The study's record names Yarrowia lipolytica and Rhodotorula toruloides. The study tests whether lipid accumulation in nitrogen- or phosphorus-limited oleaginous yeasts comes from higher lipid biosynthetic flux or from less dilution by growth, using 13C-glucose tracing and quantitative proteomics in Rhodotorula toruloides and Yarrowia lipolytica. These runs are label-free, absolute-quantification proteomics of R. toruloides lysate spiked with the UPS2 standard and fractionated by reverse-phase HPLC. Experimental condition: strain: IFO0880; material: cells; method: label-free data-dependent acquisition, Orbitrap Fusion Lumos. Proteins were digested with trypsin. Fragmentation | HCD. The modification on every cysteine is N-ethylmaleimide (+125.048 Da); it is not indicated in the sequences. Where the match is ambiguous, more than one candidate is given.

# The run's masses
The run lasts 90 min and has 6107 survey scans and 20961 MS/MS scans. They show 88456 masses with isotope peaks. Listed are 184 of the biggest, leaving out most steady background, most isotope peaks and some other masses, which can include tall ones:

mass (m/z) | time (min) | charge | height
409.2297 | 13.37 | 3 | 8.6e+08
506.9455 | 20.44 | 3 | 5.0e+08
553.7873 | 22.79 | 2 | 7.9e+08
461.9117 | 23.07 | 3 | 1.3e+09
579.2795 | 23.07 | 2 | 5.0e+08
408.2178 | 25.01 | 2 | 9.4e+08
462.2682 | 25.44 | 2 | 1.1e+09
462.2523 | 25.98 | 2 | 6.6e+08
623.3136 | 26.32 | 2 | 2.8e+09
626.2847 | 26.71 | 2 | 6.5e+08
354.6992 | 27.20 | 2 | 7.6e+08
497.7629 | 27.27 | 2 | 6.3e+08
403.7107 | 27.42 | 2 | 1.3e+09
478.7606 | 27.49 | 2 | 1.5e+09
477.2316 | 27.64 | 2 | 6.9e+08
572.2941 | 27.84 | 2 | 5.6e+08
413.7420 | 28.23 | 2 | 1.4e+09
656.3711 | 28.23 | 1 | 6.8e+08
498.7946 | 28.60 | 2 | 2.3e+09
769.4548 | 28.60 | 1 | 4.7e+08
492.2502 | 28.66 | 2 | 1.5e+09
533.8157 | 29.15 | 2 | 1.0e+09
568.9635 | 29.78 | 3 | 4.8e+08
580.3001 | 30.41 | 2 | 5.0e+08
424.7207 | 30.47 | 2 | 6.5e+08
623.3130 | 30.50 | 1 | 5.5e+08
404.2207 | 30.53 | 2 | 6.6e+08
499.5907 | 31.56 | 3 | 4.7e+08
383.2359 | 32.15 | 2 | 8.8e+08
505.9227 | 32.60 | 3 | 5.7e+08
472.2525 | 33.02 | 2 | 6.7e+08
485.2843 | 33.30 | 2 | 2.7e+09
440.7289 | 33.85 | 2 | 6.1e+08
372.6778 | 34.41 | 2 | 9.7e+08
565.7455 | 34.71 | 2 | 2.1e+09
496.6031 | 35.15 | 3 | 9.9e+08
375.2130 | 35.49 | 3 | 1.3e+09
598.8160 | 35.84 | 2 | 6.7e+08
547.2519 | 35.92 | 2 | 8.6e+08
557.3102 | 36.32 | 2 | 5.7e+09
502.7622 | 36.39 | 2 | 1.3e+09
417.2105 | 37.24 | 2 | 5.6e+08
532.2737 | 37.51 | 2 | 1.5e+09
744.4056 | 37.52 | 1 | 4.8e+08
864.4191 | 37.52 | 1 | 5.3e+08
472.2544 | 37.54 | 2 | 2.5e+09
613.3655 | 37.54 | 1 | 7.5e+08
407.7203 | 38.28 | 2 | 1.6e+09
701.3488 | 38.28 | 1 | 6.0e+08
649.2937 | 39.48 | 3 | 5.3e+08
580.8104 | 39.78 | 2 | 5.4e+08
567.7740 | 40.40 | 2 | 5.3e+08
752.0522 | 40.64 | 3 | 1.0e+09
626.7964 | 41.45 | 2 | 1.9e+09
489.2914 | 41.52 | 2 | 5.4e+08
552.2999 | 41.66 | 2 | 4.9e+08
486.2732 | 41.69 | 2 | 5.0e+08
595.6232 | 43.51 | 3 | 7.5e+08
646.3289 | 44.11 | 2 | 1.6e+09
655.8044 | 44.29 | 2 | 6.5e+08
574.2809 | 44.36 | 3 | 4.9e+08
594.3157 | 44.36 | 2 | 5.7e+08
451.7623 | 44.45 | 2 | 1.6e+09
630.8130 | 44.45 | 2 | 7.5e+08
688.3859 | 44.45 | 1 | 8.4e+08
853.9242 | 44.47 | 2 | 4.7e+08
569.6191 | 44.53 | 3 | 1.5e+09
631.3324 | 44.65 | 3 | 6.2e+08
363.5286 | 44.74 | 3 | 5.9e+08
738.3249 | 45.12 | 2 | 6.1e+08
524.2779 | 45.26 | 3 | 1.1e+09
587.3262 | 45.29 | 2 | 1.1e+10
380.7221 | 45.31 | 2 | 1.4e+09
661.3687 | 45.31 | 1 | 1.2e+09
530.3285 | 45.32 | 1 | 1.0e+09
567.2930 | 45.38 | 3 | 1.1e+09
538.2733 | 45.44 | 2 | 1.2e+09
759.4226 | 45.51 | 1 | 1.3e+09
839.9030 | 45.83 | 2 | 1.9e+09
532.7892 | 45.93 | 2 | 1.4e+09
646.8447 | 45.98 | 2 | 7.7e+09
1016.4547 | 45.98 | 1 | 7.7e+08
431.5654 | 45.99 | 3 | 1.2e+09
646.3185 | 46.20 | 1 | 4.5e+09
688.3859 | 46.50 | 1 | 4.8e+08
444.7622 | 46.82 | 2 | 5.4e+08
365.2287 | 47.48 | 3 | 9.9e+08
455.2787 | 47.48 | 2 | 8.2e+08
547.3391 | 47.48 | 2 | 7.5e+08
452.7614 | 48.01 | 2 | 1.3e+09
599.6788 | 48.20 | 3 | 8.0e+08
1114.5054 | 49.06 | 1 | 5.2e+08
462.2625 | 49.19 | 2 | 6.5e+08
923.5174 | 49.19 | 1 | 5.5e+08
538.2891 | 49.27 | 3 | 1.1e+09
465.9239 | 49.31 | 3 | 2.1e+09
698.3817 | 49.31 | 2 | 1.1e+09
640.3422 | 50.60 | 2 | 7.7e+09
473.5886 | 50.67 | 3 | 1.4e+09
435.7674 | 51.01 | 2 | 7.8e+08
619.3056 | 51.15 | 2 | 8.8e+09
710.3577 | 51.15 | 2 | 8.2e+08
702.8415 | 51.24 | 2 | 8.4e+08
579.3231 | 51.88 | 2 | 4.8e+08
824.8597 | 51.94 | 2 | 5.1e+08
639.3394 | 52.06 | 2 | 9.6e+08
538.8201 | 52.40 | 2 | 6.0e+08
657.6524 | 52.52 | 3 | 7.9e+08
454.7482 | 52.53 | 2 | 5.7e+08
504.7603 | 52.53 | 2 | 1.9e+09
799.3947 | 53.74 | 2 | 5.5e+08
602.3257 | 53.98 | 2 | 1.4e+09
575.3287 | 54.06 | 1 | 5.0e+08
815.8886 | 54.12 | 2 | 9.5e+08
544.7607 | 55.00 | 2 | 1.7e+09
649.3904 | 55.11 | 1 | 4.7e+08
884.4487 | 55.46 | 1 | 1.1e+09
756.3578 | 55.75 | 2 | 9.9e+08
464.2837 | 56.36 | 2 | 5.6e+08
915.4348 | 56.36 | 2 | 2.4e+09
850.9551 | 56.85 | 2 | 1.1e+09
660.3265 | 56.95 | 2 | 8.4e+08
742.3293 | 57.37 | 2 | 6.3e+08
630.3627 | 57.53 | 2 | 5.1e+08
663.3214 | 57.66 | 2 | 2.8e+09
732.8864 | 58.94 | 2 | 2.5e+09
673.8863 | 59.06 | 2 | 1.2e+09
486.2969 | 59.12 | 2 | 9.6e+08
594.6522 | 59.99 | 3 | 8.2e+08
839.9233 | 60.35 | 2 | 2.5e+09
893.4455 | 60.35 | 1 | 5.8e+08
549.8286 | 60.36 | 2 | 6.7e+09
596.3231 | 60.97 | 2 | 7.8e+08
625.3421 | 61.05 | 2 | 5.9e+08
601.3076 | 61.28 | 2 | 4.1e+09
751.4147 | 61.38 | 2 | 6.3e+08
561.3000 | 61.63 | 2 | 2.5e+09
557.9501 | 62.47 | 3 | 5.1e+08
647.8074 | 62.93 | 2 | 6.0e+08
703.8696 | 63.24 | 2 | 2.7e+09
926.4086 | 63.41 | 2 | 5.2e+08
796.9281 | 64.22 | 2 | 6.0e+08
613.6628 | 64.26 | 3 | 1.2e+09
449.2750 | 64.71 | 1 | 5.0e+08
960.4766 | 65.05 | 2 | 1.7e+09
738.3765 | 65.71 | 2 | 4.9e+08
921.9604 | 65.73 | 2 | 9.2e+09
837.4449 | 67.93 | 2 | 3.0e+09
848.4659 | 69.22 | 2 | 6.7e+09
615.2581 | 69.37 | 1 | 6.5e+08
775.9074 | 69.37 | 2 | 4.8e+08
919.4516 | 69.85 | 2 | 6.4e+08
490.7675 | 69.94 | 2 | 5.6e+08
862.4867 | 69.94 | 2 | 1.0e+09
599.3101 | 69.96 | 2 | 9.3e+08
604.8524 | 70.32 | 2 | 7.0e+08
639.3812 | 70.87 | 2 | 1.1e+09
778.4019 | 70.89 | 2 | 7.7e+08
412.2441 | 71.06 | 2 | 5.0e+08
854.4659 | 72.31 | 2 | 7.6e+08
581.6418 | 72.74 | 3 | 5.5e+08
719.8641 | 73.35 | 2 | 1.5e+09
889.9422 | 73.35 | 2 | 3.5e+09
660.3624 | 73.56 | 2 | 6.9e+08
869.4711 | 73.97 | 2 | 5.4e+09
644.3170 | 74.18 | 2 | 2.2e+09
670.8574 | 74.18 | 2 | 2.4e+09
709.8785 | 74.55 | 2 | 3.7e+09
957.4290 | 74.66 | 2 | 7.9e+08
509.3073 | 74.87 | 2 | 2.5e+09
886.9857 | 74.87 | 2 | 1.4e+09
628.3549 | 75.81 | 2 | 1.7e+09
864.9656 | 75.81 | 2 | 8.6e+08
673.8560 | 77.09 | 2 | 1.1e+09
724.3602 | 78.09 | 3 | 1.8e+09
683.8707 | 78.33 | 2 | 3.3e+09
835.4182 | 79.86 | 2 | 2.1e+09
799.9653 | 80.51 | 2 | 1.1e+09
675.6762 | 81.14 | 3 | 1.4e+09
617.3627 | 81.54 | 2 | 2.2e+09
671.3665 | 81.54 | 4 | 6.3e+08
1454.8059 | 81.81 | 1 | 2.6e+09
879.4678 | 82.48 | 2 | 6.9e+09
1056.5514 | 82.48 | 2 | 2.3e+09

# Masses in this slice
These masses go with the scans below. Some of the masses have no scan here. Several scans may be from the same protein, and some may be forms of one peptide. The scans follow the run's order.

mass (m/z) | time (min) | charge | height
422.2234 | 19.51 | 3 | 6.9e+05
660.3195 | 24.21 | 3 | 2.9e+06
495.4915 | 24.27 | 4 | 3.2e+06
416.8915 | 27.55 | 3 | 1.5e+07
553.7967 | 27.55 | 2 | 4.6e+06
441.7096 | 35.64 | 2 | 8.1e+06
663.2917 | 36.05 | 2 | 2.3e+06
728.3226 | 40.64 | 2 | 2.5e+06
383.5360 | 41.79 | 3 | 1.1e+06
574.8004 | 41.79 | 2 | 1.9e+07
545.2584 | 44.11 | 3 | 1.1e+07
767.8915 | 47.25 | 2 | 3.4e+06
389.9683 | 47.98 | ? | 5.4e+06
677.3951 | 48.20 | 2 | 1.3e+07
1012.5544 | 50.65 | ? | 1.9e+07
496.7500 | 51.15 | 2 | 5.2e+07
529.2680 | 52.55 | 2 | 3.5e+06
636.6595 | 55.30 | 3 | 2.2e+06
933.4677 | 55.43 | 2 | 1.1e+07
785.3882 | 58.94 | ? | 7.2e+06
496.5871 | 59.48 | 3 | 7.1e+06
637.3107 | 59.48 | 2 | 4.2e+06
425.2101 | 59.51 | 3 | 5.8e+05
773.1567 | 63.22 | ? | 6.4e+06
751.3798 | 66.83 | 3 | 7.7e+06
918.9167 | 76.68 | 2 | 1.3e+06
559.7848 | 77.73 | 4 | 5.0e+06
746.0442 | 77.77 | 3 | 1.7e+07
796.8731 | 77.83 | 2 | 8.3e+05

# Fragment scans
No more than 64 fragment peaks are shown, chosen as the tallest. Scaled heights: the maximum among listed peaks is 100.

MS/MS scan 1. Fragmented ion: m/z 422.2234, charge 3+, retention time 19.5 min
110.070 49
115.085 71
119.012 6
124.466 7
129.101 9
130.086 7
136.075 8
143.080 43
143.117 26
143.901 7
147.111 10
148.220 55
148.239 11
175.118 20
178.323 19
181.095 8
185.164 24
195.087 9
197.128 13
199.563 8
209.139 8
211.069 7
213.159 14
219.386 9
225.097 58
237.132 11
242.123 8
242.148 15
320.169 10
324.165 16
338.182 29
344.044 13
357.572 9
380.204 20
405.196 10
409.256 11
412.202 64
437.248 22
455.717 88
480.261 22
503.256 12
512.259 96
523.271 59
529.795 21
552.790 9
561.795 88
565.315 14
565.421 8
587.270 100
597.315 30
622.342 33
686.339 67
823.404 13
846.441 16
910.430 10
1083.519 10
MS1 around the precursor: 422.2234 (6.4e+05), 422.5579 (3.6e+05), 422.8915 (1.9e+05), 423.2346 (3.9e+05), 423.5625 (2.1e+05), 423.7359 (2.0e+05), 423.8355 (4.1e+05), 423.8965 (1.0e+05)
Best match: AAVLSHVGAM[Oxidation]HR
Reliability: 0.99
Source protein: Chitin synthase activator (AAT19DRAFT_11639, A0A2S9ZW51)
Ions assigned: 110.070 imm H; 115.085 a2; 143.080 b2; 175.118 y1; 185.164 int VL-CO; 209.139 int HV-CO; 213.159 int VL; 225.097 int SH; 237.132 int HV; 242.148 b3; 320.169 int LSH-H2O; 324.165 int SHV; 338.182 int LSH; 380.204 y7-CH4SO++; 412.202 y7++; 437.248 int VLSH; 455.717 y8++; 480.261 y9-CH4SO++; 503.256 y9-H2O++; 512.259 y9++; 523.271 y5-CH4SO; 529.795 y10-CH4SO++; 552.790 y10-H2O++; 561.795 y10++; 565.315 y11-CH4SO++; 587.270 y5; 597.315 y11++; 622.342 y6-CH4SO; 686.339 y6; 823.404 y7; 910.430 y8

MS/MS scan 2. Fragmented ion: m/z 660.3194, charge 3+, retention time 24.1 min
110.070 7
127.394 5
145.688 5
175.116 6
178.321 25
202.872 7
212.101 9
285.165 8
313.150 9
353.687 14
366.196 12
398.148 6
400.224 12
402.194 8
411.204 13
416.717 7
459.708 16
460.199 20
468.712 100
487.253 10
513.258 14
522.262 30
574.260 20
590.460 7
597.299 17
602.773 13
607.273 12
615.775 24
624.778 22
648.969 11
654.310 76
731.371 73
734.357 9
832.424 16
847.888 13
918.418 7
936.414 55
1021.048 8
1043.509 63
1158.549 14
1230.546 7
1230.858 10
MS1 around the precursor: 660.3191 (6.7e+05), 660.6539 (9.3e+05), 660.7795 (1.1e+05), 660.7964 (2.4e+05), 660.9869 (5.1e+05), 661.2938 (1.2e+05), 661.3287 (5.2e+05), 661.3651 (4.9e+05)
Best match: QRPSQHSDPNTPFSPQR
Reliability: 0.99
Source protein: 2-dehydropantoate 2-reductase (Rt10032_c01g0332, A0A511K8I6)
Ions assigned: 110.070 imm H; 175.116 y1; 212.101 int PN; 285.165 b2; 366.196 y6++; 400.224 y3; 402.194 b7-H2O++; 411.204 b7++; 416.717 y7++; 459.708 b8-H2O++; 460.199 b8-NH3++; 468.712 b8++; 487.253 y4; 513.258 y9-H2O++; 522.262 y9++; 574.260 b10++; 597.299 b5; 615.775 b11-H2O++; 624.778 b11++; 654.310 p-H2O+++; 731.371 y6; 734.357 b6; 832.424 y7; 847.888 y15++; 918.418 b8-H2O; 936.414 b8; 1043.509 y9; 1158.549 y10; 1230.546 b11-H2O

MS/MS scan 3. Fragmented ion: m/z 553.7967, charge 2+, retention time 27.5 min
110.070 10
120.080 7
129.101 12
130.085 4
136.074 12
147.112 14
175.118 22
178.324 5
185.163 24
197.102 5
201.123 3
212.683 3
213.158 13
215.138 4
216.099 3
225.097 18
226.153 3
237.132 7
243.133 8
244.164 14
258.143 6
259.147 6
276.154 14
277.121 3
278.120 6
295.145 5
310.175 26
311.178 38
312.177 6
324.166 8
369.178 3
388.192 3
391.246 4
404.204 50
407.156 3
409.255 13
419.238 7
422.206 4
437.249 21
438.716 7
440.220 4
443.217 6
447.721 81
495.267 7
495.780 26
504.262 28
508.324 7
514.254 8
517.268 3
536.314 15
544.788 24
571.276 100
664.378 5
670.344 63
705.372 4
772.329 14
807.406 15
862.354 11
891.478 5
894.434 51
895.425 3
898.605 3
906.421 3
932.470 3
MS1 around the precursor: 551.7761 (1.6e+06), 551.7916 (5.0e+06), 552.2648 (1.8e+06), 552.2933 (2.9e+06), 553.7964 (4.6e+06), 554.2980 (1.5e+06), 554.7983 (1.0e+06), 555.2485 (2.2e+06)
Best match: VLSHVGAMHR
Reliability: 0.99
Source protein: Chitin synthase activator (AAT19DRAFT_11639, A0A2S9ZW51)
Ions assigned: 110.070 imm H; 175.118 y1; 185.163 a2; 197.102 int SH-CO; 201.123 int LS; 213.158 b2; 225.097 int SH; 237.132 int HV; 312.177 y2; 324.166 int SHV; 404.204 y7++; 409.255 a4; 419.238 b4-H2O; 437.249 b4; 438.716 y8-H2O++; 443.217 y3; 447.721 y8++; 504.262 y9++; 508.324 a5; 514.254 y4; 536.314 b5; 544.788 p-H2O++; 571.276 y5; 664.378 b7; 670.344 y6; 807.406 y7; 894.434 y8; 932.470 b9

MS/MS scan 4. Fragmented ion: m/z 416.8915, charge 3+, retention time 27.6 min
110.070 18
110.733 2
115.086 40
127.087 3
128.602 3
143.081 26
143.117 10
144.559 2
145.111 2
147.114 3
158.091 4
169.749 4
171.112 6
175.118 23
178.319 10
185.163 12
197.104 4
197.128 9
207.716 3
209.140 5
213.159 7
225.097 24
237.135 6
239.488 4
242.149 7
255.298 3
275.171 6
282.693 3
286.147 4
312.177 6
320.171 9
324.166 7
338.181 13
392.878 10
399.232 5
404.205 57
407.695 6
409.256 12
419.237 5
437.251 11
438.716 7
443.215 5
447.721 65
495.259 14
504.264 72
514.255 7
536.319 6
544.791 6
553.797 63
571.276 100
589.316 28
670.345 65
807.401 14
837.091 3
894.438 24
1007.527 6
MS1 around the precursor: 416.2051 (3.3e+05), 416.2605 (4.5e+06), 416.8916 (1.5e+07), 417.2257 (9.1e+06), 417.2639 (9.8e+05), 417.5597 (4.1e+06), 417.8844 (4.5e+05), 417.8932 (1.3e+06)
Against scan 1, the neutral mass is about 16.00 Da lighter. The peaks in common include that scan's b2, b3 and y1. Shifted by that mass, divided by the ion's charge: scan 1's y5 to 571.276, y6 to 670.345, y7 to 807.401, y7++ to 404.205, y8 to 894.438.
Best match: AAVLSHVGAMHR
Reliability: 0.99
Source protein: Chitin synthase activator (AAT19DRAFT_11639, A0A2S9ZW51)
Ions assigned: 110.070 imm H; 115.086 a2; 143.081 b2; 143.117 int AV-CO; 158.091 y1-NH3; 171.112 int AV; 175.118 y1; 185.163 int VL-CO; 197.104 int SH-CO; 209.140 int HV-CO; 213.159 int VL; 225.097 int SH; 237.135 int HV; 242.149 b3; 312.177 y2; 320.171 int LSH-H2O; 324.166 int SHV; 338.181 int LSH; 404.205 y7++; 437.251 int VLSH; 438.716 y8-H2O++; 443.215 y3; 447.721 y8++; 495.259 y9-H2O++; 504.264 y9++; 514.255 y4; 544.791 y10-H2O++; 553.797 y10++; 571.276 y5; 589.316 y11++; 670.345 y6; 807.401 y7; 894.438 y8; 1007.527 y9

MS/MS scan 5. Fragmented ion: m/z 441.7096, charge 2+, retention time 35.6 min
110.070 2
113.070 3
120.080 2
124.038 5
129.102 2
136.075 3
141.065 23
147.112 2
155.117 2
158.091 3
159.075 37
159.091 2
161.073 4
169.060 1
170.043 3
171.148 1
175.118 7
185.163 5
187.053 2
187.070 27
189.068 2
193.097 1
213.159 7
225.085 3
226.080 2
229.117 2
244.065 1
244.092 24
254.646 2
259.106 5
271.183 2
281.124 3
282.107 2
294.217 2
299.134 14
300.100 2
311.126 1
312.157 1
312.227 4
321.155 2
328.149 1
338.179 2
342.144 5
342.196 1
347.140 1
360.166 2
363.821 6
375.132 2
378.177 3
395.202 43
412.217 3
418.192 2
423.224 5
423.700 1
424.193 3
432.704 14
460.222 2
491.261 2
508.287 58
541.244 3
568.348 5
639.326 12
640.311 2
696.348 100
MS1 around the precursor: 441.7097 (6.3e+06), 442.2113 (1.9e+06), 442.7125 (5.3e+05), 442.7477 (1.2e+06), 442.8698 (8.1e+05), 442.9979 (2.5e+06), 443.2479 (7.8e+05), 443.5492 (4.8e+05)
Best match: GEGMLGYR
Reliability: 0.99
Source protein: RHTO0S32e00584g1_1 (RHTO0S_32e00584g, A0A061BIC0)
Ions assigned: 136.075 imm Y; 158.091 y1-NH3; 159.075 a2; 161.073 int GM-CO; 169.060 b2-H2O; 175.118 y1; 187.070 b2; 189.068 int GM; 226.080 b3-H2O; 244.092 b3; 254.646 y4++; 321.155 y2-NH3; 338.179 y2; 347.140 a4; 375.132 b4; 378.177 y3-NH3; 395.202 y3; 432.704 p-H2O++; 491.261 y4-NH3; 508.287 y4; 639.326 y5; 696.348 y6

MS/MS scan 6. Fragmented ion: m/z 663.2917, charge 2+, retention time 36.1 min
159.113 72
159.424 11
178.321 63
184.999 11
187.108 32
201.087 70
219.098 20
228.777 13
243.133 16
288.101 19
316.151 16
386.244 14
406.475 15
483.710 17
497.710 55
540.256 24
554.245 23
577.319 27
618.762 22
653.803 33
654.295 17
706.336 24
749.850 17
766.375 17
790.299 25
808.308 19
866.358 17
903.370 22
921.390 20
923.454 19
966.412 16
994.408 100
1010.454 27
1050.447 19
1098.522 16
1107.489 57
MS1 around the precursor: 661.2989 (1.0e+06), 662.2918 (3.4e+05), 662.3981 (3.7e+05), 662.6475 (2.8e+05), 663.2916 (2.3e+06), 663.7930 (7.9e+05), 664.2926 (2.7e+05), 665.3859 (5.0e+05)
Best match: SVEM[Oxidation]HHEQLEA
Reliability: 0.65
Competing matches: SVEMH[Oxidation]HEQLEA, probability 0.15; SVEMHH[Oxidation]EQLEA, probability 0.15
Too few site-determining ions to place the modification firmly.
Source protein: Elongation factor 1-alpha (AAT19DRAFT_12693, A0A2T0AH02)
Ions assigned, taking the likeliest candidate: 159.113 a2; 187.108 b2; 201.087 y2-H2O; 219.098 y2; 243.133 int LE; 316.151 b3; 497.710 b8++; 554.245 b9++; 618.762 b10++; 654.295 p-H2O++; 866.358 b7; 966.412 a8; 994.408 b8; 1010.454 y8; 1107.489 b9

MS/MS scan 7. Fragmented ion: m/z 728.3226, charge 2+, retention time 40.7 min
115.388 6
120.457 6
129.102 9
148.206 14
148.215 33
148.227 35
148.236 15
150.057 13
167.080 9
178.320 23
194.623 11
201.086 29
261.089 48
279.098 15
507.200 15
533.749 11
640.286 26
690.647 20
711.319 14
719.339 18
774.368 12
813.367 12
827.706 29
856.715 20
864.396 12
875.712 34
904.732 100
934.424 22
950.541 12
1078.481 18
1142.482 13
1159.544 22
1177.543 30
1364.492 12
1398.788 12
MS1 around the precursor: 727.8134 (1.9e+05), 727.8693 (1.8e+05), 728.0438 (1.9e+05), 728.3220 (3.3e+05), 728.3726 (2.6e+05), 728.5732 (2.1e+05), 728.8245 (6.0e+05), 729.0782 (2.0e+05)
Best match: AELPEHEQGSVEM
Reliability: 0.99
Source protein: 2-dehydropantoate 2-reductase (Rt10032_c01g0332, A0A511K8I6)
Ions assigned: 150.057 y1; 201.086 b2; 261.089 y2-H2O; 279.098 y2; 934.424 b8; 1078.481 b10; 1142.482 y10; 1159.544 b11-H2O; 1177.543 b11

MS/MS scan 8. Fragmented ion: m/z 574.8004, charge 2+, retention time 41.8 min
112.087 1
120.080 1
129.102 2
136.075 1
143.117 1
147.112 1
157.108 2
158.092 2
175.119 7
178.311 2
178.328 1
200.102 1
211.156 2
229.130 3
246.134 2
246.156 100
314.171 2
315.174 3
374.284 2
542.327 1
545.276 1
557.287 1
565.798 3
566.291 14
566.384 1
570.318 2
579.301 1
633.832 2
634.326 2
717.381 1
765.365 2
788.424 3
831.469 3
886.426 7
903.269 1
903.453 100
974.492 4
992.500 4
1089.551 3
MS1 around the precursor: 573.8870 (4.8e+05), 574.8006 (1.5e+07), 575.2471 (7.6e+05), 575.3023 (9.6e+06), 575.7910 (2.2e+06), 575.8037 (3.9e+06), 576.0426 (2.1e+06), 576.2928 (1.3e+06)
Best match: RVQWFADAR
Reliability: 0.99
Source protein: Uncharacterized protein (FGENESH: predicted gene_9.468, A0A0K3CQ01)
Ions assigned: 112.087 imm R-NH3; 120.080 imm F; 157.108 y1-H2O; 158.092 y1-NH3; 175.119 y1; 229.130 y2-NH3; 246.156 y2; 565.798 p-H2O++; 566.291 p-NH3++; 570.318 b4; 717.381 b5; 765.365 y6; 788.424 b6; 886.426 b7-NH3; 903.453 b7; 974.492 b8; 992.500 y8

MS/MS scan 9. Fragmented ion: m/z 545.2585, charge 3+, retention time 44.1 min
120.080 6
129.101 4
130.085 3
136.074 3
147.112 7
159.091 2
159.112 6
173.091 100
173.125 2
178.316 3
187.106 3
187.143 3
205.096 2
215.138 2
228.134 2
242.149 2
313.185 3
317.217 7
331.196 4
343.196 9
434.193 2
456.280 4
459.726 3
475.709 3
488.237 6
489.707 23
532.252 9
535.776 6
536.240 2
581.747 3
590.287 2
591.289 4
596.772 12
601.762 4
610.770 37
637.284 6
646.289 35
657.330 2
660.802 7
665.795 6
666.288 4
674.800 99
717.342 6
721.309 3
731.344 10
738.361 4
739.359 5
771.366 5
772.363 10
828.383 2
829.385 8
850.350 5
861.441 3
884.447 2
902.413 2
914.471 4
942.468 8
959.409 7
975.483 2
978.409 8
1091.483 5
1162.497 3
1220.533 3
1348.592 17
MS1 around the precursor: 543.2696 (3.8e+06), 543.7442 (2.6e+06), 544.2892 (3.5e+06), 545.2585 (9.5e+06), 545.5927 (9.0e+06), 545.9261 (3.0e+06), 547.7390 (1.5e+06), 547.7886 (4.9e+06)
Best match: SVEMHHEQLEAGLPG
Reliability: 0.99
Source protein: Elongation factor 1-alpha (AAT19DRAFT_12693, A0A2T0AH02)
Ions assigned: 159.112 a2; 173.091 y2; 187.106 b2; 242.149 int QL; 343.196 y4; 489.707 b8++; 601.762 b10-H2O++; 610.770 b10++; 637.284 b11-H2O++; 646.289 b11++; 665.795 b12-H2O++; 666.288 b12-NH3++; 674.800 b12++; 721.309 b6; 731.344 b13++; 850.350 b7; 978.409 b8; 1091.483 b9; 1220.533 b10; 1348.592 b12

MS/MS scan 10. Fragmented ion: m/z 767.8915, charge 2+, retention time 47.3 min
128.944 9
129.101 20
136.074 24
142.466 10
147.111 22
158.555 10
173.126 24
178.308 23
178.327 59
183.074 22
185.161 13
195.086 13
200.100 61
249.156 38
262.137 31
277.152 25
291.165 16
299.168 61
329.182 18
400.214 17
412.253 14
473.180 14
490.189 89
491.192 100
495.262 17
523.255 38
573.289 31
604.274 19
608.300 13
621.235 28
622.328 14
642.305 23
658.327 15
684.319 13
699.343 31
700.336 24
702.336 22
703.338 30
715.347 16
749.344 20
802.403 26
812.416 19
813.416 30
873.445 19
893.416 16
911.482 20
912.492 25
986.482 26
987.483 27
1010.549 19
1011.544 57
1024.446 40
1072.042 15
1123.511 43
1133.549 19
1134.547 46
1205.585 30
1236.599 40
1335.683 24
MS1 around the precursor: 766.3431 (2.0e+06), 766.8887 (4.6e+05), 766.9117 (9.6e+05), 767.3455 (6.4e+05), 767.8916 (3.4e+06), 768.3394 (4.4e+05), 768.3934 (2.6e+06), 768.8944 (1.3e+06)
Best match: AQVIVMNHPGQIGNG
Reliability: 0.90
Source protein: Elongation factor 1-alpha (AAT19DRAFT_12693, A0A2T0AH02)
Ions assigned: 183.074 b2-NH3; 200.100 b2; 299.168 b3; 412.253 b4; 642.305 y7; 893.416 y9; 1024.446 y10; 1123.511 y11; 1236.599 y12; 1335.683 y13

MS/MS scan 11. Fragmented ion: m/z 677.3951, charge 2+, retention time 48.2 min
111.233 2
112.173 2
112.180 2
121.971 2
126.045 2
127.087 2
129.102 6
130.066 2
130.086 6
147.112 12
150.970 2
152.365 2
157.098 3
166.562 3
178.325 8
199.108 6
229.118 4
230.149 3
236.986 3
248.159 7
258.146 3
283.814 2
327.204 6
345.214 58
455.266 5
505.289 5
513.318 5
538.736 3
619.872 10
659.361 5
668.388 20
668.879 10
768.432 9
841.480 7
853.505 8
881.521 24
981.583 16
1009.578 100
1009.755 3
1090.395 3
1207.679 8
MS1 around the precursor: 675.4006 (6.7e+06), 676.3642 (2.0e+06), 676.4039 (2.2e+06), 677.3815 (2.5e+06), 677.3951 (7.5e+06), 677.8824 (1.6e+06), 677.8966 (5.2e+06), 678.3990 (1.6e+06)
Best match: TVTTHSRLLPTK
Reliability: 0.50
Source protein: ATP-dependent DNA helicase II subunit 2 (KU80, Q6C7B9, Yarrowia lipolytica), if the peptide is right
Ions assigned: 129.102 y1-H2O; 130.086 y1-NH3; 147.112 y1; 199.108 int PT; 230.149 y2-H2O; 248.159 y2; 327.204 y3-H2O; 345.214 y3; 505.289 b9++; 668.388 p-H2O++; 668.879 p-NH3++; 981.583 a9; 1009.578 b9; 1207.679 b11

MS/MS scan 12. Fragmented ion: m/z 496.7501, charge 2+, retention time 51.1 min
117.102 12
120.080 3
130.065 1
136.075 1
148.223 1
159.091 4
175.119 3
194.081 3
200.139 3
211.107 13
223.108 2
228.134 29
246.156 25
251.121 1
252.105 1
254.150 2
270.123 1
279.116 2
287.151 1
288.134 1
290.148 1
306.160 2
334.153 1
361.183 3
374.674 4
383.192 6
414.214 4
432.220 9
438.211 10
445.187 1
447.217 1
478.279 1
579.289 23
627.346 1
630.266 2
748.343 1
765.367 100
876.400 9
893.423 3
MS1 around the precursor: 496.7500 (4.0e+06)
Relative to scan 8, the neutral mass is about 156.10 Da lighter. The peaks in common include scan 8's y1, y2 and y6. Moved by the same mass: that scan's b4 to 414.214 (b3 here).
Best match: VQWFADAR
Reliability: 0.99
Source protein: Uncharacterized protein (FGENESH: predicted gene_9.468, A0A0K3CQ01)
Ions assigned: 120.080 imm F; 159.091 imm W; 175.119 y1; 200.139 a2; 211.107 b2-NH3; 228.134 b2; 246.156 y2; 290.148 y5++; 306.160 int WF-CO; 334.153 int WF; 361.183 y3; 374.674 y6-NH3++; 414.214 b3; 432.220 y4; 438.211 y7-H2O++; 447.217 y7++; 579.289 y5; 748.343 y6-NH3; 765.367 y6; 876.400 y7-NH3; 893.423 y7

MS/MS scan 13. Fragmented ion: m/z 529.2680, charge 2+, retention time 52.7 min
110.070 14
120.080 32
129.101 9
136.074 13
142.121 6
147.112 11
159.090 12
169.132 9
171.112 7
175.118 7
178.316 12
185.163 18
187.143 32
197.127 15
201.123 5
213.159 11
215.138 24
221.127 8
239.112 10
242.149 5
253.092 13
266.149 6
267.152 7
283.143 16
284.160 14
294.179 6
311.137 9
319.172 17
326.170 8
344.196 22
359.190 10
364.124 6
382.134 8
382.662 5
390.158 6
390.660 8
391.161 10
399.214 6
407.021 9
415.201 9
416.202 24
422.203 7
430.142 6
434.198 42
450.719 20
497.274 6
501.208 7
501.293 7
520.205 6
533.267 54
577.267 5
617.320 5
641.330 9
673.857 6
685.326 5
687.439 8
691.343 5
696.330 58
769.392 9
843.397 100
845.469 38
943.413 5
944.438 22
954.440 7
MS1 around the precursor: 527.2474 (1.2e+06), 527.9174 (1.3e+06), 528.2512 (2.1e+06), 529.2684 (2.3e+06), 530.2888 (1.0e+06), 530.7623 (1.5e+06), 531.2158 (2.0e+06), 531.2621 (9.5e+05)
Best match: LTFYVN[Deamidated]GSR
Reliability: 0.99
Source protein: RHTO0S02e08086g1_1 (RHTO0S_02e08086g, A0A061AH29)
Ions assigned: 120.080 imm F; 136.074 imm Y; 175.118 y1; 187.143 a2; 197.127 b2-H2O; 215.138 b2; 283.143 int FY-CO; 311.137 int FY; 319.172 y3; 344.196 b3-H2O; 422.203 y7++; 434.198 y4; 533.267 y5; 696.330 y6; 843.397 y7; 944.438 y8

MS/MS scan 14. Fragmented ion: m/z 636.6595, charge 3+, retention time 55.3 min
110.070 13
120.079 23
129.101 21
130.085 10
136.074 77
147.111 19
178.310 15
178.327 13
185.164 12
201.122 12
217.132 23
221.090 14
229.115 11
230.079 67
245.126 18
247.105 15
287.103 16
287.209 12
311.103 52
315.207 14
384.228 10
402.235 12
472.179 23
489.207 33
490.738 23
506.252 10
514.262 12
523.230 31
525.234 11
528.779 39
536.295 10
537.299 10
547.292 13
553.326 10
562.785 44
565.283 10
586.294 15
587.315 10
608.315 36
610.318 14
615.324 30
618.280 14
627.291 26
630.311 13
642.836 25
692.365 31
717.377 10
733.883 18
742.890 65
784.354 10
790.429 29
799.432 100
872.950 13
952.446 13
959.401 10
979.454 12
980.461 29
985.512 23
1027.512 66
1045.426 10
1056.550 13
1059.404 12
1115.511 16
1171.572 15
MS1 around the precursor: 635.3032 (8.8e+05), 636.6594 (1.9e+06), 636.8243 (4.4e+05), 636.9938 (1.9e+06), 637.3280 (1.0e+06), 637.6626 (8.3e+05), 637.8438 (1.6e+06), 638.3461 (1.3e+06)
Best match: YM[Oxidation]ITVIDAP[Oxidation]GHRDFIK
Reliability: 0.50
Competing matches: YM[Oxidation]ITVIDAPGH[Oxidation]RDFIK, probability 0.20
Too few site-determining ions to place the modification firmly.
Source protein: Elongation factor 1-alpha (AAT19DRAFT_12693, A0A2T0AH02), if the peptide is right
Ions assigned, taking the likeliest candidate: 110.070 imm H; 120.079 imm F; 129.101 y1-H2O; 130.085 y1-NH3; 136.074 imm Y; 147.111 y1; 201.122 int TV; 229.115 int ID; 247.105 b2-CH4SO; 311.103 b2; 525.234 b4; 528.779 y9++; 586.294 y10++; 615.324 p-CH4SO+++; 642.836 y11++; 692.365 y12++; 733.883 y13-H2O++; 742.890 y13++; 790.429 y14-H2O++; 799.432 y14++; 872.950 y15++; 985.512 y8; 1056.550 y9; 1171.572 y10

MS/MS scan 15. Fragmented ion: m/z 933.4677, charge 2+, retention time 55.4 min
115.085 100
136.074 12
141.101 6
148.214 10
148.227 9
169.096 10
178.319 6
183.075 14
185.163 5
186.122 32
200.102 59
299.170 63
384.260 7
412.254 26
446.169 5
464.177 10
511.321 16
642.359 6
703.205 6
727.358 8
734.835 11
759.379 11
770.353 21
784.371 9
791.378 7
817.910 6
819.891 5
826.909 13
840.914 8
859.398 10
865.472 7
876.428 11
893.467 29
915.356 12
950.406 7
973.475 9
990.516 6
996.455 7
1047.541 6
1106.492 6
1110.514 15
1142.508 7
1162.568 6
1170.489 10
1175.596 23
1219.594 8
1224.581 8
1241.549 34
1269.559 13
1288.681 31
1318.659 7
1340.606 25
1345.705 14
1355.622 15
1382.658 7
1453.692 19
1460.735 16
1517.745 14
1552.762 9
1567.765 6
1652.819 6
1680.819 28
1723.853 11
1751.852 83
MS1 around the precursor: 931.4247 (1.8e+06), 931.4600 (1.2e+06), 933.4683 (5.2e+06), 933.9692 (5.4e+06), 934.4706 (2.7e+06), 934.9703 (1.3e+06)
Relative to scan 10, the neutral mass is about 331.15 Da heavier. Recurring here: scan 10's b2, b3 and b4. Moved by the same mass: that scan's y7 to 973.475 (y10 here), y9 to 1224.581 (y12 here), y10 to 1355.622 (y13 here), y12 to 1567.765 (y15 here).
Best match: AQVIVMNHPGQIGNGYAP
Reliability: 0.99
Source protein: Elongation factor 1-alpha (AAT19DRAFT_12693, A0A2T0AH02)
Ions assigned: 136.074 imm Y; 169.096 y2-H2O; 183.075 b2-NH3; 200.102 b2; 299.170 b3; 384.260 a4; 412.254 b4; 511.321 b5; 642.359 b6; 859.398 y9-NH3; 865.472 a8; 876.428 y9; 893.467 b8; 973.475 y10; 990.516 b9; 1047.541 b10; 1110.514 y11; 1175.596 b11; 1224.581 y12; 1288.681 b12; 1345.705 b13; 1355.622 y13; 1567.765 y15

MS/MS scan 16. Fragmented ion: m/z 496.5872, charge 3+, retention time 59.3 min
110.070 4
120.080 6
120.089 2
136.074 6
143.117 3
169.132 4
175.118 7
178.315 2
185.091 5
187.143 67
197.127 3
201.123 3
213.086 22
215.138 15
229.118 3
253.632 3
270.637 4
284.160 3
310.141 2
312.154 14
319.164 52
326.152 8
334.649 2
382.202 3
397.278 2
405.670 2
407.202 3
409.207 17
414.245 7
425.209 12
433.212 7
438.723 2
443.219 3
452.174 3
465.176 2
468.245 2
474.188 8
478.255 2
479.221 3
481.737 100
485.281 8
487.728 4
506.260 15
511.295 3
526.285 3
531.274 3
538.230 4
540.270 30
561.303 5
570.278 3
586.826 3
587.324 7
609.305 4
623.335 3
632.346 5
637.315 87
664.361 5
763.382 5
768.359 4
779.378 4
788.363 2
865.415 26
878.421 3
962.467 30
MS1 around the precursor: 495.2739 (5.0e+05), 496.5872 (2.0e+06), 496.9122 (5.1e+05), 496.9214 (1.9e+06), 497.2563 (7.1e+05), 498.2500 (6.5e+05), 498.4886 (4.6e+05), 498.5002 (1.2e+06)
Best match: TLPDVPPMPPMHR
Reliability: 0.99
Source protein: Chitin synthase activator (AAT19DRAFT_11639, A0A2S9ZW51)
Ions assigned: 110.070 imm H; 175.118 y1; 185.091 int PD-CO; 187.143 a2; 197.127 b2-H2O; 213.086 int PD; 215.138 b2; 270.637 y4++; 312.154 int PDV; 319.164 y5++; 326.152 int PPM; 409.207 b4-H2O; 425.209 y3-H2O; 433.212 y7++; 443.219 y3; 481.737 y8++; 506.260 int PDVPP; 526.285 b5; 531.274 y9++; 540.270 y4; 623.335 b6; 637.315 y5; 768.359 y6; 865.415 y7; 962.467 y8

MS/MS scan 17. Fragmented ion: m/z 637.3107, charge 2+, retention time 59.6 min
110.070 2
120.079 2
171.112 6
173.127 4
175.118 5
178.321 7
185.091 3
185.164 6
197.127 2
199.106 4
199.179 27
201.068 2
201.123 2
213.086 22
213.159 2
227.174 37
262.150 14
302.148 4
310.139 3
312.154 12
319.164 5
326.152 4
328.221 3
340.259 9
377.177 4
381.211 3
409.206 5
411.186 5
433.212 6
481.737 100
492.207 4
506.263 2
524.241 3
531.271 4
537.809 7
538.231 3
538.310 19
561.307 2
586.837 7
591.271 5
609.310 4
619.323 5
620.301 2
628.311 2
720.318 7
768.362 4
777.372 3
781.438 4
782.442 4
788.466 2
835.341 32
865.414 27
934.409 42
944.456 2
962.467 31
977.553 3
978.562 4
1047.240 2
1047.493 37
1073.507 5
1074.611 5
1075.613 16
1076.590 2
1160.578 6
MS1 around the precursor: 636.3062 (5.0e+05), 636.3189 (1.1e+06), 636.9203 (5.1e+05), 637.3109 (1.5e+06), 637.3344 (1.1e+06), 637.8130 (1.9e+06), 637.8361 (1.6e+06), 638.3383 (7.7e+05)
Against scan 16, this peptide measures about 214.13 Da lighter. The two peak together, so the shorter may have broken off the longer in the ion source. The peaks in common include that scan's y1, y5++, y6, y7, y7++, y8, y8++ and y9++. Shifted by that mass: scan 16's b5 to 312.154 (b3 here), b6 to 409.206 (b4 here).
Best match: PDVPPMPPMHR
Reliability: 0.99
Source protein: Chitin synthase activator (AAT19DRAFT_11639, A0A2S9ZW51)
Ions assigned: 110.070 imm H; 175.118 y1; 185.091 a2; 213.086 b2; 312.154 b3; 319.164 y5++; 326.152 int PPM; 381.211 a4; 409.206 b4; 433.212 y7++; 481.737 y8++; 506.263 b5; 531.271 y9++; 620.301 y5-NH3; 628.311 p-H2O++; 768.362 y6; 865.414 y7; 962.467 y8

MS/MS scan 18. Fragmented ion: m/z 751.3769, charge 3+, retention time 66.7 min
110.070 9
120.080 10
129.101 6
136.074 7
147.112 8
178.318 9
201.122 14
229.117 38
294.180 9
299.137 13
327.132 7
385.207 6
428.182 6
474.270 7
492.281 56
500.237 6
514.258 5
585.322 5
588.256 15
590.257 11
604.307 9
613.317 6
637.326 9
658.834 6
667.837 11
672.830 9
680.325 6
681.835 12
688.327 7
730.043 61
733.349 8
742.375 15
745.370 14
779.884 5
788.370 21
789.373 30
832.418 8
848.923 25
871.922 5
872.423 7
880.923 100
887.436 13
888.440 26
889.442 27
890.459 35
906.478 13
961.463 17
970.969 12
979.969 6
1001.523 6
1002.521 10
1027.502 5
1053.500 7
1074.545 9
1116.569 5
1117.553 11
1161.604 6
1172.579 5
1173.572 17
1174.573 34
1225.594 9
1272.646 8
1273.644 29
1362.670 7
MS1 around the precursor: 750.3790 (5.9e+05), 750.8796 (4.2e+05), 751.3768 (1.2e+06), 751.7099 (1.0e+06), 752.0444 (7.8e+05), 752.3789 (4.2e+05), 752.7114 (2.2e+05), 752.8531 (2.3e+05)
Best match: RNFLLFDM[Oxidation]ATHPVSDPTFK
Reliability: 0.90
Source protein: Golgi phosphoprotein 3 family protein (Rt10032_c10g4354, A0A511KIX2)
Ions assigned: 110.070 imm H; 120.080 imm F; 129.101 y1-H2O; 147.112 y1; 294.180 y2; 474.270 y4-H2O; 492.281 y4; 514.258 y9++; 604.307 b10-H2O++; 613.317 b10++; 672.830 b11-H2O++; 681.835 b11++; 730.043 p-CH4SO+++; 745.370 p-H2O+++; 779.884 b13++; 871.922 b15-H2O++; 872.423 b15-NH3++; 880.923 b15++; 889.442 b7-NH3; 890.459 y8; 906.478 b7; 970.969 b17-H2O++; 979.969 b17++; 1027.502 y9; 1053.500 b8; 1161.604 b10-CH4SO; 1225.594 b10; 1362.670 b11

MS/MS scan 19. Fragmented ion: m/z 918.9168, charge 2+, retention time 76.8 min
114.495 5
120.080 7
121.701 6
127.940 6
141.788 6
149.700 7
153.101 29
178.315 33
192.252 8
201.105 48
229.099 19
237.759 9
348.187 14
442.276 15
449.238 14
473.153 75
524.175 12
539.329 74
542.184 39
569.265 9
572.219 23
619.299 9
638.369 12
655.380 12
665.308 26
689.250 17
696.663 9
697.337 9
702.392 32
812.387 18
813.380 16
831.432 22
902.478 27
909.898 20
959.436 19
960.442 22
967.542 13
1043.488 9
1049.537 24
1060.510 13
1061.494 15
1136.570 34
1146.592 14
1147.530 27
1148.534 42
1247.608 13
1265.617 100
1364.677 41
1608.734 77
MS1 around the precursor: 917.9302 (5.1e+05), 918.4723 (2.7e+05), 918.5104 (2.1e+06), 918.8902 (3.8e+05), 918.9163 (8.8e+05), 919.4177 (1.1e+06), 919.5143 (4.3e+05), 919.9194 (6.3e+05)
Best match: PM[Oxidation]CVESFAEYPPLGR
Reliability: 0.90
Competing matches: P[Oxidation]MCVESFAEYPPLGR, probability 0.05
Too few site-determining ions to place the modification firmly.
Source protein: Elongation factor 1-alpha (AAT19DRAFT_12693, A0A2T0AH02)
Ions assigned, taking the likeliest candidate: 120.080 imm F; 442.276 y4; 473.153 b3; 539.329 y5; 572.219 b4; 702.392 y6; 831.432 y7; 902.478 y8; 1049.537 y9; 1136.570 y10; 1247.608 y11-H2O; 1265.617 y11; 1364.677 y12

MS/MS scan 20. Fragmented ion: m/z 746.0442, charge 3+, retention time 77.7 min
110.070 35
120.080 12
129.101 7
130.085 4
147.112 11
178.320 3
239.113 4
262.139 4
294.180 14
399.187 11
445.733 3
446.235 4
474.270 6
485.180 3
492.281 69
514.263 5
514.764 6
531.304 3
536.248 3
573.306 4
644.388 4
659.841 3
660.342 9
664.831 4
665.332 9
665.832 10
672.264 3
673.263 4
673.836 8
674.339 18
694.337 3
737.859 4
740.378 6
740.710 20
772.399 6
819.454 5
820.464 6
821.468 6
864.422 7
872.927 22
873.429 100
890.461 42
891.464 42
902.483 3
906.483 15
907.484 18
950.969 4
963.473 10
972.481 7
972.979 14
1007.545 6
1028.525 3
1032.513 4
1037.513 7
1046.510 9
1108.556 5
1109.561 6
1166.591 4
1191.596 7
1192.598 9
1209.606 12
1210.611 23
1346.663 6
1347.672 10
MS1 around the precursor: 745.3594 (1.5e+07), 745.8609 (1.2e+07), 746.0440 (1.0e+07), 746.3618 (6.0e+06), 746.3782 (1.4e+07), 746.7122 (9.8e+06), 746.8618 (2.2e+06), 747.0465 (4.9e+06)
Relative to scan 18, this peptide measures about 16.00 Da lighter. The peaks in common include scan 18's b7, y1, y2, y4, y8 and y9++. Moved by the same mass, divided by the ion's charge: that scan's b8 to 1037.513, b10 to 1209.606, b11 to 1346.663, b11++ to 673.836, b15++ to 872.927.
Best match: RNFLLFDMATHPVSDPTFK
Reliability: 0.99
Source protein: Golgi phosphoprotein 3 family protein (Rt10032_c10g4354, A0A511KIX2)
Ions assigned: 110.070 imm H; 120.080 imm F; 129.101 y1-H2O; 130.085 y1-NH3; 147.112 y1; 239.113 int TH; 294.180 y2; 399.187 int PVSD; 445.733 y8++; 474.270 y4-H2O; 492.281 y4; 514.263 y9++; 514.764 y9++ isotope; 531.304 b4; 644.388 b5; 664.831 b11-H2O++; 665.832 y12++; 673.836 b11++; 694.337 y6; 864.422 b15-NH3++; 872.927 b15++; 873.429 y8-NH3; 890.461 y8; 891.464 y8 isotope; 906.483 b7; 963.473 b17-NH3++; 1037.513 b8; 1108.556 b9; 1109.561 b9 isotope; 1191.596 b10-H2O; 1192.598 b10-H2O isotope; 1209.606 b10; 1346.663 b11; 1347.672 b11 isotope

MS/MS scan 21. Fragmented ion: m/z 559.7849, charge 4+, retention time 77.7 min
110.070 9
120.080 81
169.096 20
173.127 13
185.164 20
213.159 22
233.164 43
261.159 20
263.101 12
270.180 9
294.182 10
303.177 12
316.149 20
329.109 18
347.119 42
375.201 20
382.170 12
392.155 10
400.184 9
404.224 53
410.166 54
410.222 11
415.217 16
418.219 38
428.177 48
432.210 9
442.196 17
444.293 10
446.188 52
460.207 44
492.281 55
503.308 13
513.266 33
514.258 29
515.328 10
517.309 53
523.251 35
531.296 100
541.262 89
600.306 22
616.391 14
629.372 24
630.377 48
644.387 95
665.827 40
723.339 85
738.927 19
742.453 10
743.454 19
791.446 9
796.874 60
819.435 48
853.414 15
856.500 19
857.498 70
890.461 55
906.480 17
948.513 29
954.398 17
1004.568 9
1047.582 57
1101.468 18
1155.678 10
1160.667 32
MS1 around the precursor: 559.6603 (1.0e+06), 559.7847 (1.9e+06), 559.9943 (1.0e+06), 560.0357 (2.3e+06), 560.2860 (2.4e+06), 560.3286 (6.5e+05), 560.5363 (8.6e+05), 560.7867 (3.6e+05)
Same neutral mass as scan 20, in a different charge state and at about the same time. Recurring here: that scan's b5, b7, y2, y4, y8, y9++ and y12++.
Best match: RNFLLFDMATHPVSDPTFK
Reliability: 0.99
Source protein: Golgi phosphoprotein 3 family protein (Rt10032_c10g4354, A0A511KIX2)
Ions assigned: 110.070 imm H; 120.080 imm F; 294.182 y2; 375.201 int NFL; 418.219 b3; 492.281 y4; 514.258 y9++; 600.306 y11++; 616.391 a5; 644.387 b5; 665.827 y12++; 723.339 y13++; 796.874 y14++; 853.414 y15++; 890.461 y8; 906.480 b7

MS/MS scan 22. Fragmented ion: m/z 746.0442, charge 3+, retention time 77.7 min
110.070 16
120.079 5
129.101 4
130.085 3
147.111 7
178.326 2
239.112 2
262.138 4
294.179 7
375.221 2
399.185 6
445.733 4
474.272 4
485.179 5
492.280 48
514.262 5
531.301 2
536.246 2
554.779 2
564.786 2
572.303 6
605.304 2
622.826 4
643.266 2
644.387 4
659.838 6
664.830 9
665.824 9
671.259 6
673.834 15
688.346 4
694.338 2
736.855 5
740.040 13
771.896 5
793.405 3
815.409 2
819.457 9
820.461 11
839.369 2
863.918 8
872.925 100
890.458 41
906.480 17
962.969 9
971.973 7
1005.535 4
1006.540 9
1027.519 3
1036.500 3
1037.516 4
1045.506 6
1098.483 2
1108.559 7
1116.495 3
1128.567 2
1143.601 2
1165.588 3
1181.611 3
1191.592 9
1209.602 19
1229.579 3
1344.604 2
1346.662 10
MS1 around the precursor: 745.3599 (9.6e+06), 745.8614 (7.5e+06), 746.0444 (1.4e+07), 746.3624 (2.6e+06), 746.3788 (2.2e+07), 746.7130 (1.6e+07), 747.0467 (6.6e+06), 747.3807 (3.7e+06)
The same precursor as scan 20 and at about the same time. Shared peaks include that scan's y1, y2, y4, y6, y8, y8++, y9++ and y12++.
Best match: RNFLLFDMATHPVSDPTFK
Reliability: 0.99
Source protein: Golgi phosphoprotein 3 family protein (Rt10032_c10g4354, A0A511KIX2)
Ions assigned: 110.070 imm H; 120.079 imm F; 129.101 y1-H2O; 130.085 y1-NH3; 147.111 y1; 239.112 int TH; 294.179 y2; 399.185 int PVSD; 445.733 y8++; 474.272 y4-H2O; 492.280 y4; 514.262 y9++; 531.301 b4; 554.779 b9++; 564.786 y10++; 605.304 b10++; 644.387 b5; 664.830 b11-H2O++; 665.824 y12++; 673.834 b11++; 694.338 y6; 740.040 p-H2O+++; 771.896 b13++; 793.405 y7; 815.409 b14++; 863.918 b15-H2O++; 872.925 b15++; 890.458 y8; 906.480 b7; 962.969 b17-H2O++; 971.973 b17++; 1027.519 y9; 1036.500 b18-H2O++; 1037.516 b8; 1045.506 b18++; 1108.559 b9; 1128.567 y10; 1181.611 a10; 1191.592 b10-H2O; 1209.602 b10; 1346.662 b11
Probably co-isolated: DMTHWPFTVIDK/2 at m/z 745.36, with 262.138 y2; 375.221 y3; 485.179 b4; 671.259 b5; 819.457 y7; 1005.535 y8

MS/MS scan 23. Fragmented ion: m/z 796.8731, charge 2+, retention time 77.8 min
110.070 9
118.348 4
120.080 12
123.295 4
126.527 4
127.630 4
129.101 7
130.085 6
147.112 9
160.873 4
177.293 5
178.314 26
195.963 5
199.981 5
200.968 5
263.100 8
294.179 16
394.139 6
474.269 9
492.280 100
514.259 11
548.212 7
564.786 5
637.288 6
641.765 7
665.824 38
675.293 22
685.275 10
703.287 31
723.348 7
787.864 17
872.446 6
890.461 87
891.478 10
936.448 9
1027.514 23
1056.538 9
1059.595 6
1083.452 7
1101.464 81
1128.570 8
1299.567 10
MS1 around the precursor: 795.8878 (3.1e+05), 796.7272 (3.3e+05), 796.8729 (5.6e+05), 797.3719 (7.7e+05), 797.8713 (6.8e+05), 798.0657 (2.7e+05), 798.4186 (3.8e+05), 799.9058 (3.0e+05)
Compared with scan 21, this peptide measures about 643.38 Da lighter. Recurring here: that scan's y2, y4, y8, y9++, y12++ and y13++. Shifted by that mass: scan 21's b7 to 263.100 (b2 here).
Best match: FDMATHPVSDPTFK
Reliability: 0.99
Source protein: Golgi phosphoprotein 3 family protein (Rt10032_c10g4354, A0A511KIX2)
Ions assigned: 110.070 imm H; 120.080 imm F; 129.101 y1-H2O; 130.085 y1-NH3; 147.112 y1; 263.100 b2; 294.179 y2; 394.139 b3; 474.269 y4-H2O; 492.280 y4; 514.259 y9++; 548.212 b5-H2O; 564.786 y10++; 665.824 y12++; 675.293 a6; 685.275 b6-H2O; 703.287 b6; 723.348 y13++; 787.864 p-H2O++; 872.446 y8-H2O; 890.461 y8; 1027.514 y9; 1083.452 b10-H2O; 1101.464 b10; 1128.570 y10; 1299.567 b12

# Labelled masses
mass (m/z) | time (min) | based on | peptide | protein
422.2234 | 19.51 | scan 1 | AAVLSHVGAM[Oxidation]HR | Chitin synthase activator (A0A2S9ZW51)
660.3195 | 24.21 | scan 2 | QRPSQHSDPNTPFSPQR | 2-dehydropantoate 2-reductase (A0A511K8I6)
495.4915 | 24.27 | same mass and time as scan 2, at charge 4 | QRPSQHSDPNTPFSPQR | 2-dehydropantoate 2-reductase (A0A511K8I6)
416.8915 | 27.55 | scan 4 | AAVLSHVGAMHR | Chitin synthase activator (A0A2S9ZW51)
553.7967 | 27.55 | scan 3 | VLSHVGAMHR | Chitin synthase activator (A0A2S9ZW51)
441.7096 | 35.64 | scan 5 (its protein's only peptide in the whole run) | GEGMLGYR | RHTO0S32e00584g1_1 (A0A061BIC0) (rests on one peptide)
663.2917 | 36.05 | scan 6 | SVEM[Oxidation]HHEQLEA (site uncertain) | Elongation factor 1-alpha (A0A2T0AH02)
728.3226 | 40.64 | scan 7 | AELPEHEQGSVEM | 2-dehydropantoate 2-reductase (A0A511K8I6)
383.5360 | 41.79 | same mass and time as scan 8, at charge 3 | RVQWFADAR | Uncharacterized protein (A0A0K3CQ01)
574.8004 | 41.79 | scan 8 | RVQWFADAR | Uncharacterized protein (A0A0K3CQ01)
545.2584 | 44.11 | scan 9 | SVEMHHEQLEAGLPG | Elongation factor 1-alpha (A0A2T0AH02)
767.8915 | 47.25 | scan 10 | AQVIVMNHPGQIGNG | Elongation factor 1-alpha (A0A2T0AH02)
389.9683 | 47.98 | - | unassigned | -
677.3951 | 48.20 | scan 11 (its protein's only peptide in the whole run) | TVTTHSRLLPTK (uncertain) | KU80, if the peptide is right (rests on one peptide)
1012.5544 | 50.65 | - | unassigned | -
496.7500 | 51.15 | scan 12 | VQWFADAR | Uncharacterized protein (A0A0K3CQ01)
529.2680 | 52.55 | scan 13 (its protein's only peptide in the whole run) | LTFYVN[Deamidated]GSR | RHTO0S02e08086g1_1 (A0A061AH29) (rests on one peptide)
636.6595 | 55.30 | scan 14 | YM[Oxidation]ITVIDAP[Oxidation]GHRDFIK (only a guess) | Elongation factor 1-alpha (A0A2T0AH02), if the peptide is right
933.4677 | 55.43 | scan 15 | AQVIVMNHPGQIGNGYAP | Elongation factor 1-alpha (A0A2T0AH02)
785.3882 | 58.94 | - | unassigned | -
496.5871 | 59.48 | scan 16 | TLPDVPPMPPMHR | Chitin synthase activator (A0A2S9ZW51)
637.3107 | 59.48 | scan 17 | PDVPPMPPMHR | Chitin synthase activator (A0A2S9ZW51)
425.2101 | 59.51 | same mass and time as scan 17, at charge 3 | PDVPPMPPMHR | Chitin synthase activator (A0A2S9ZW51)
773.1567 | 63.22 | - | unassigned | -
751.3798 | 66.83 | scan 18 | RNFLLFDM[Oxidation]ATHPVSDPTFK | Golgi phosphoprotein 3 family protein (A0A511KIX2)
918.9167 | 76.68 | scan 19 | PM[Oxidation]CVESFAEYPPLGR (site uncertain) | Elongation factor 1-alpha (A0A2T0AH02)
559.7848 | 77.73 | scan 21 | RNFLLFDMATHPVSDPTFK | Golgi phosphoprotein 3 family protein (A0A511KIX2)
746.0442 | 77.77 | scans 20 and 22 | RNFLLFDMATHPVSDPTFK | Golgi phosphoprotein 3 family protein (A0A511KIX2)
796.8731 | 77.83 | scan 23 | FDMATHPVSDPTFK | Golgi phosphoprotein 3 family protein (A0A511KIX2)

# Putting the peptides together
- Scans 1, 3, 4, 16 and 17: 4 peptides of Chitin synthase activator (AAT19DRAFT_11639, A0A2S9ZW51). These scans cover residues 396-407 and 694-706 of its 832 residues.
- Scans 2 and 7: 2 peptides of 2-dehydropantoate 2-reductase (Rt10032_c01g0332, A0A511K8I6). These scans cover residues 308-324 and 441-453 of its 472 residues.
- Scans 6, 9, 10, 15 and 19: 5 peptides of Elongation factor 1-alpha (AAT19DRAFT_12693, A0A2T0AH02). These scans cover residues 289-303, 340-357 and 407-421 of its 461 residues. Scan 14 may belong here too.
- Scans 8 and 12: 2 peptides of Uncharacterized protein (FGENESH: predicted gene_9.468, A0A0K3CQ01). These scans cover residues 193-201 of its 298 residues.
- Scans 18, 20, 21, 22 and 23: 2 peptides of Golgi phosphoprotein 3 family protein (Rt10032_c10g4354, A0A511KIX2). These scans cover residues 210-228 of its 405 residues.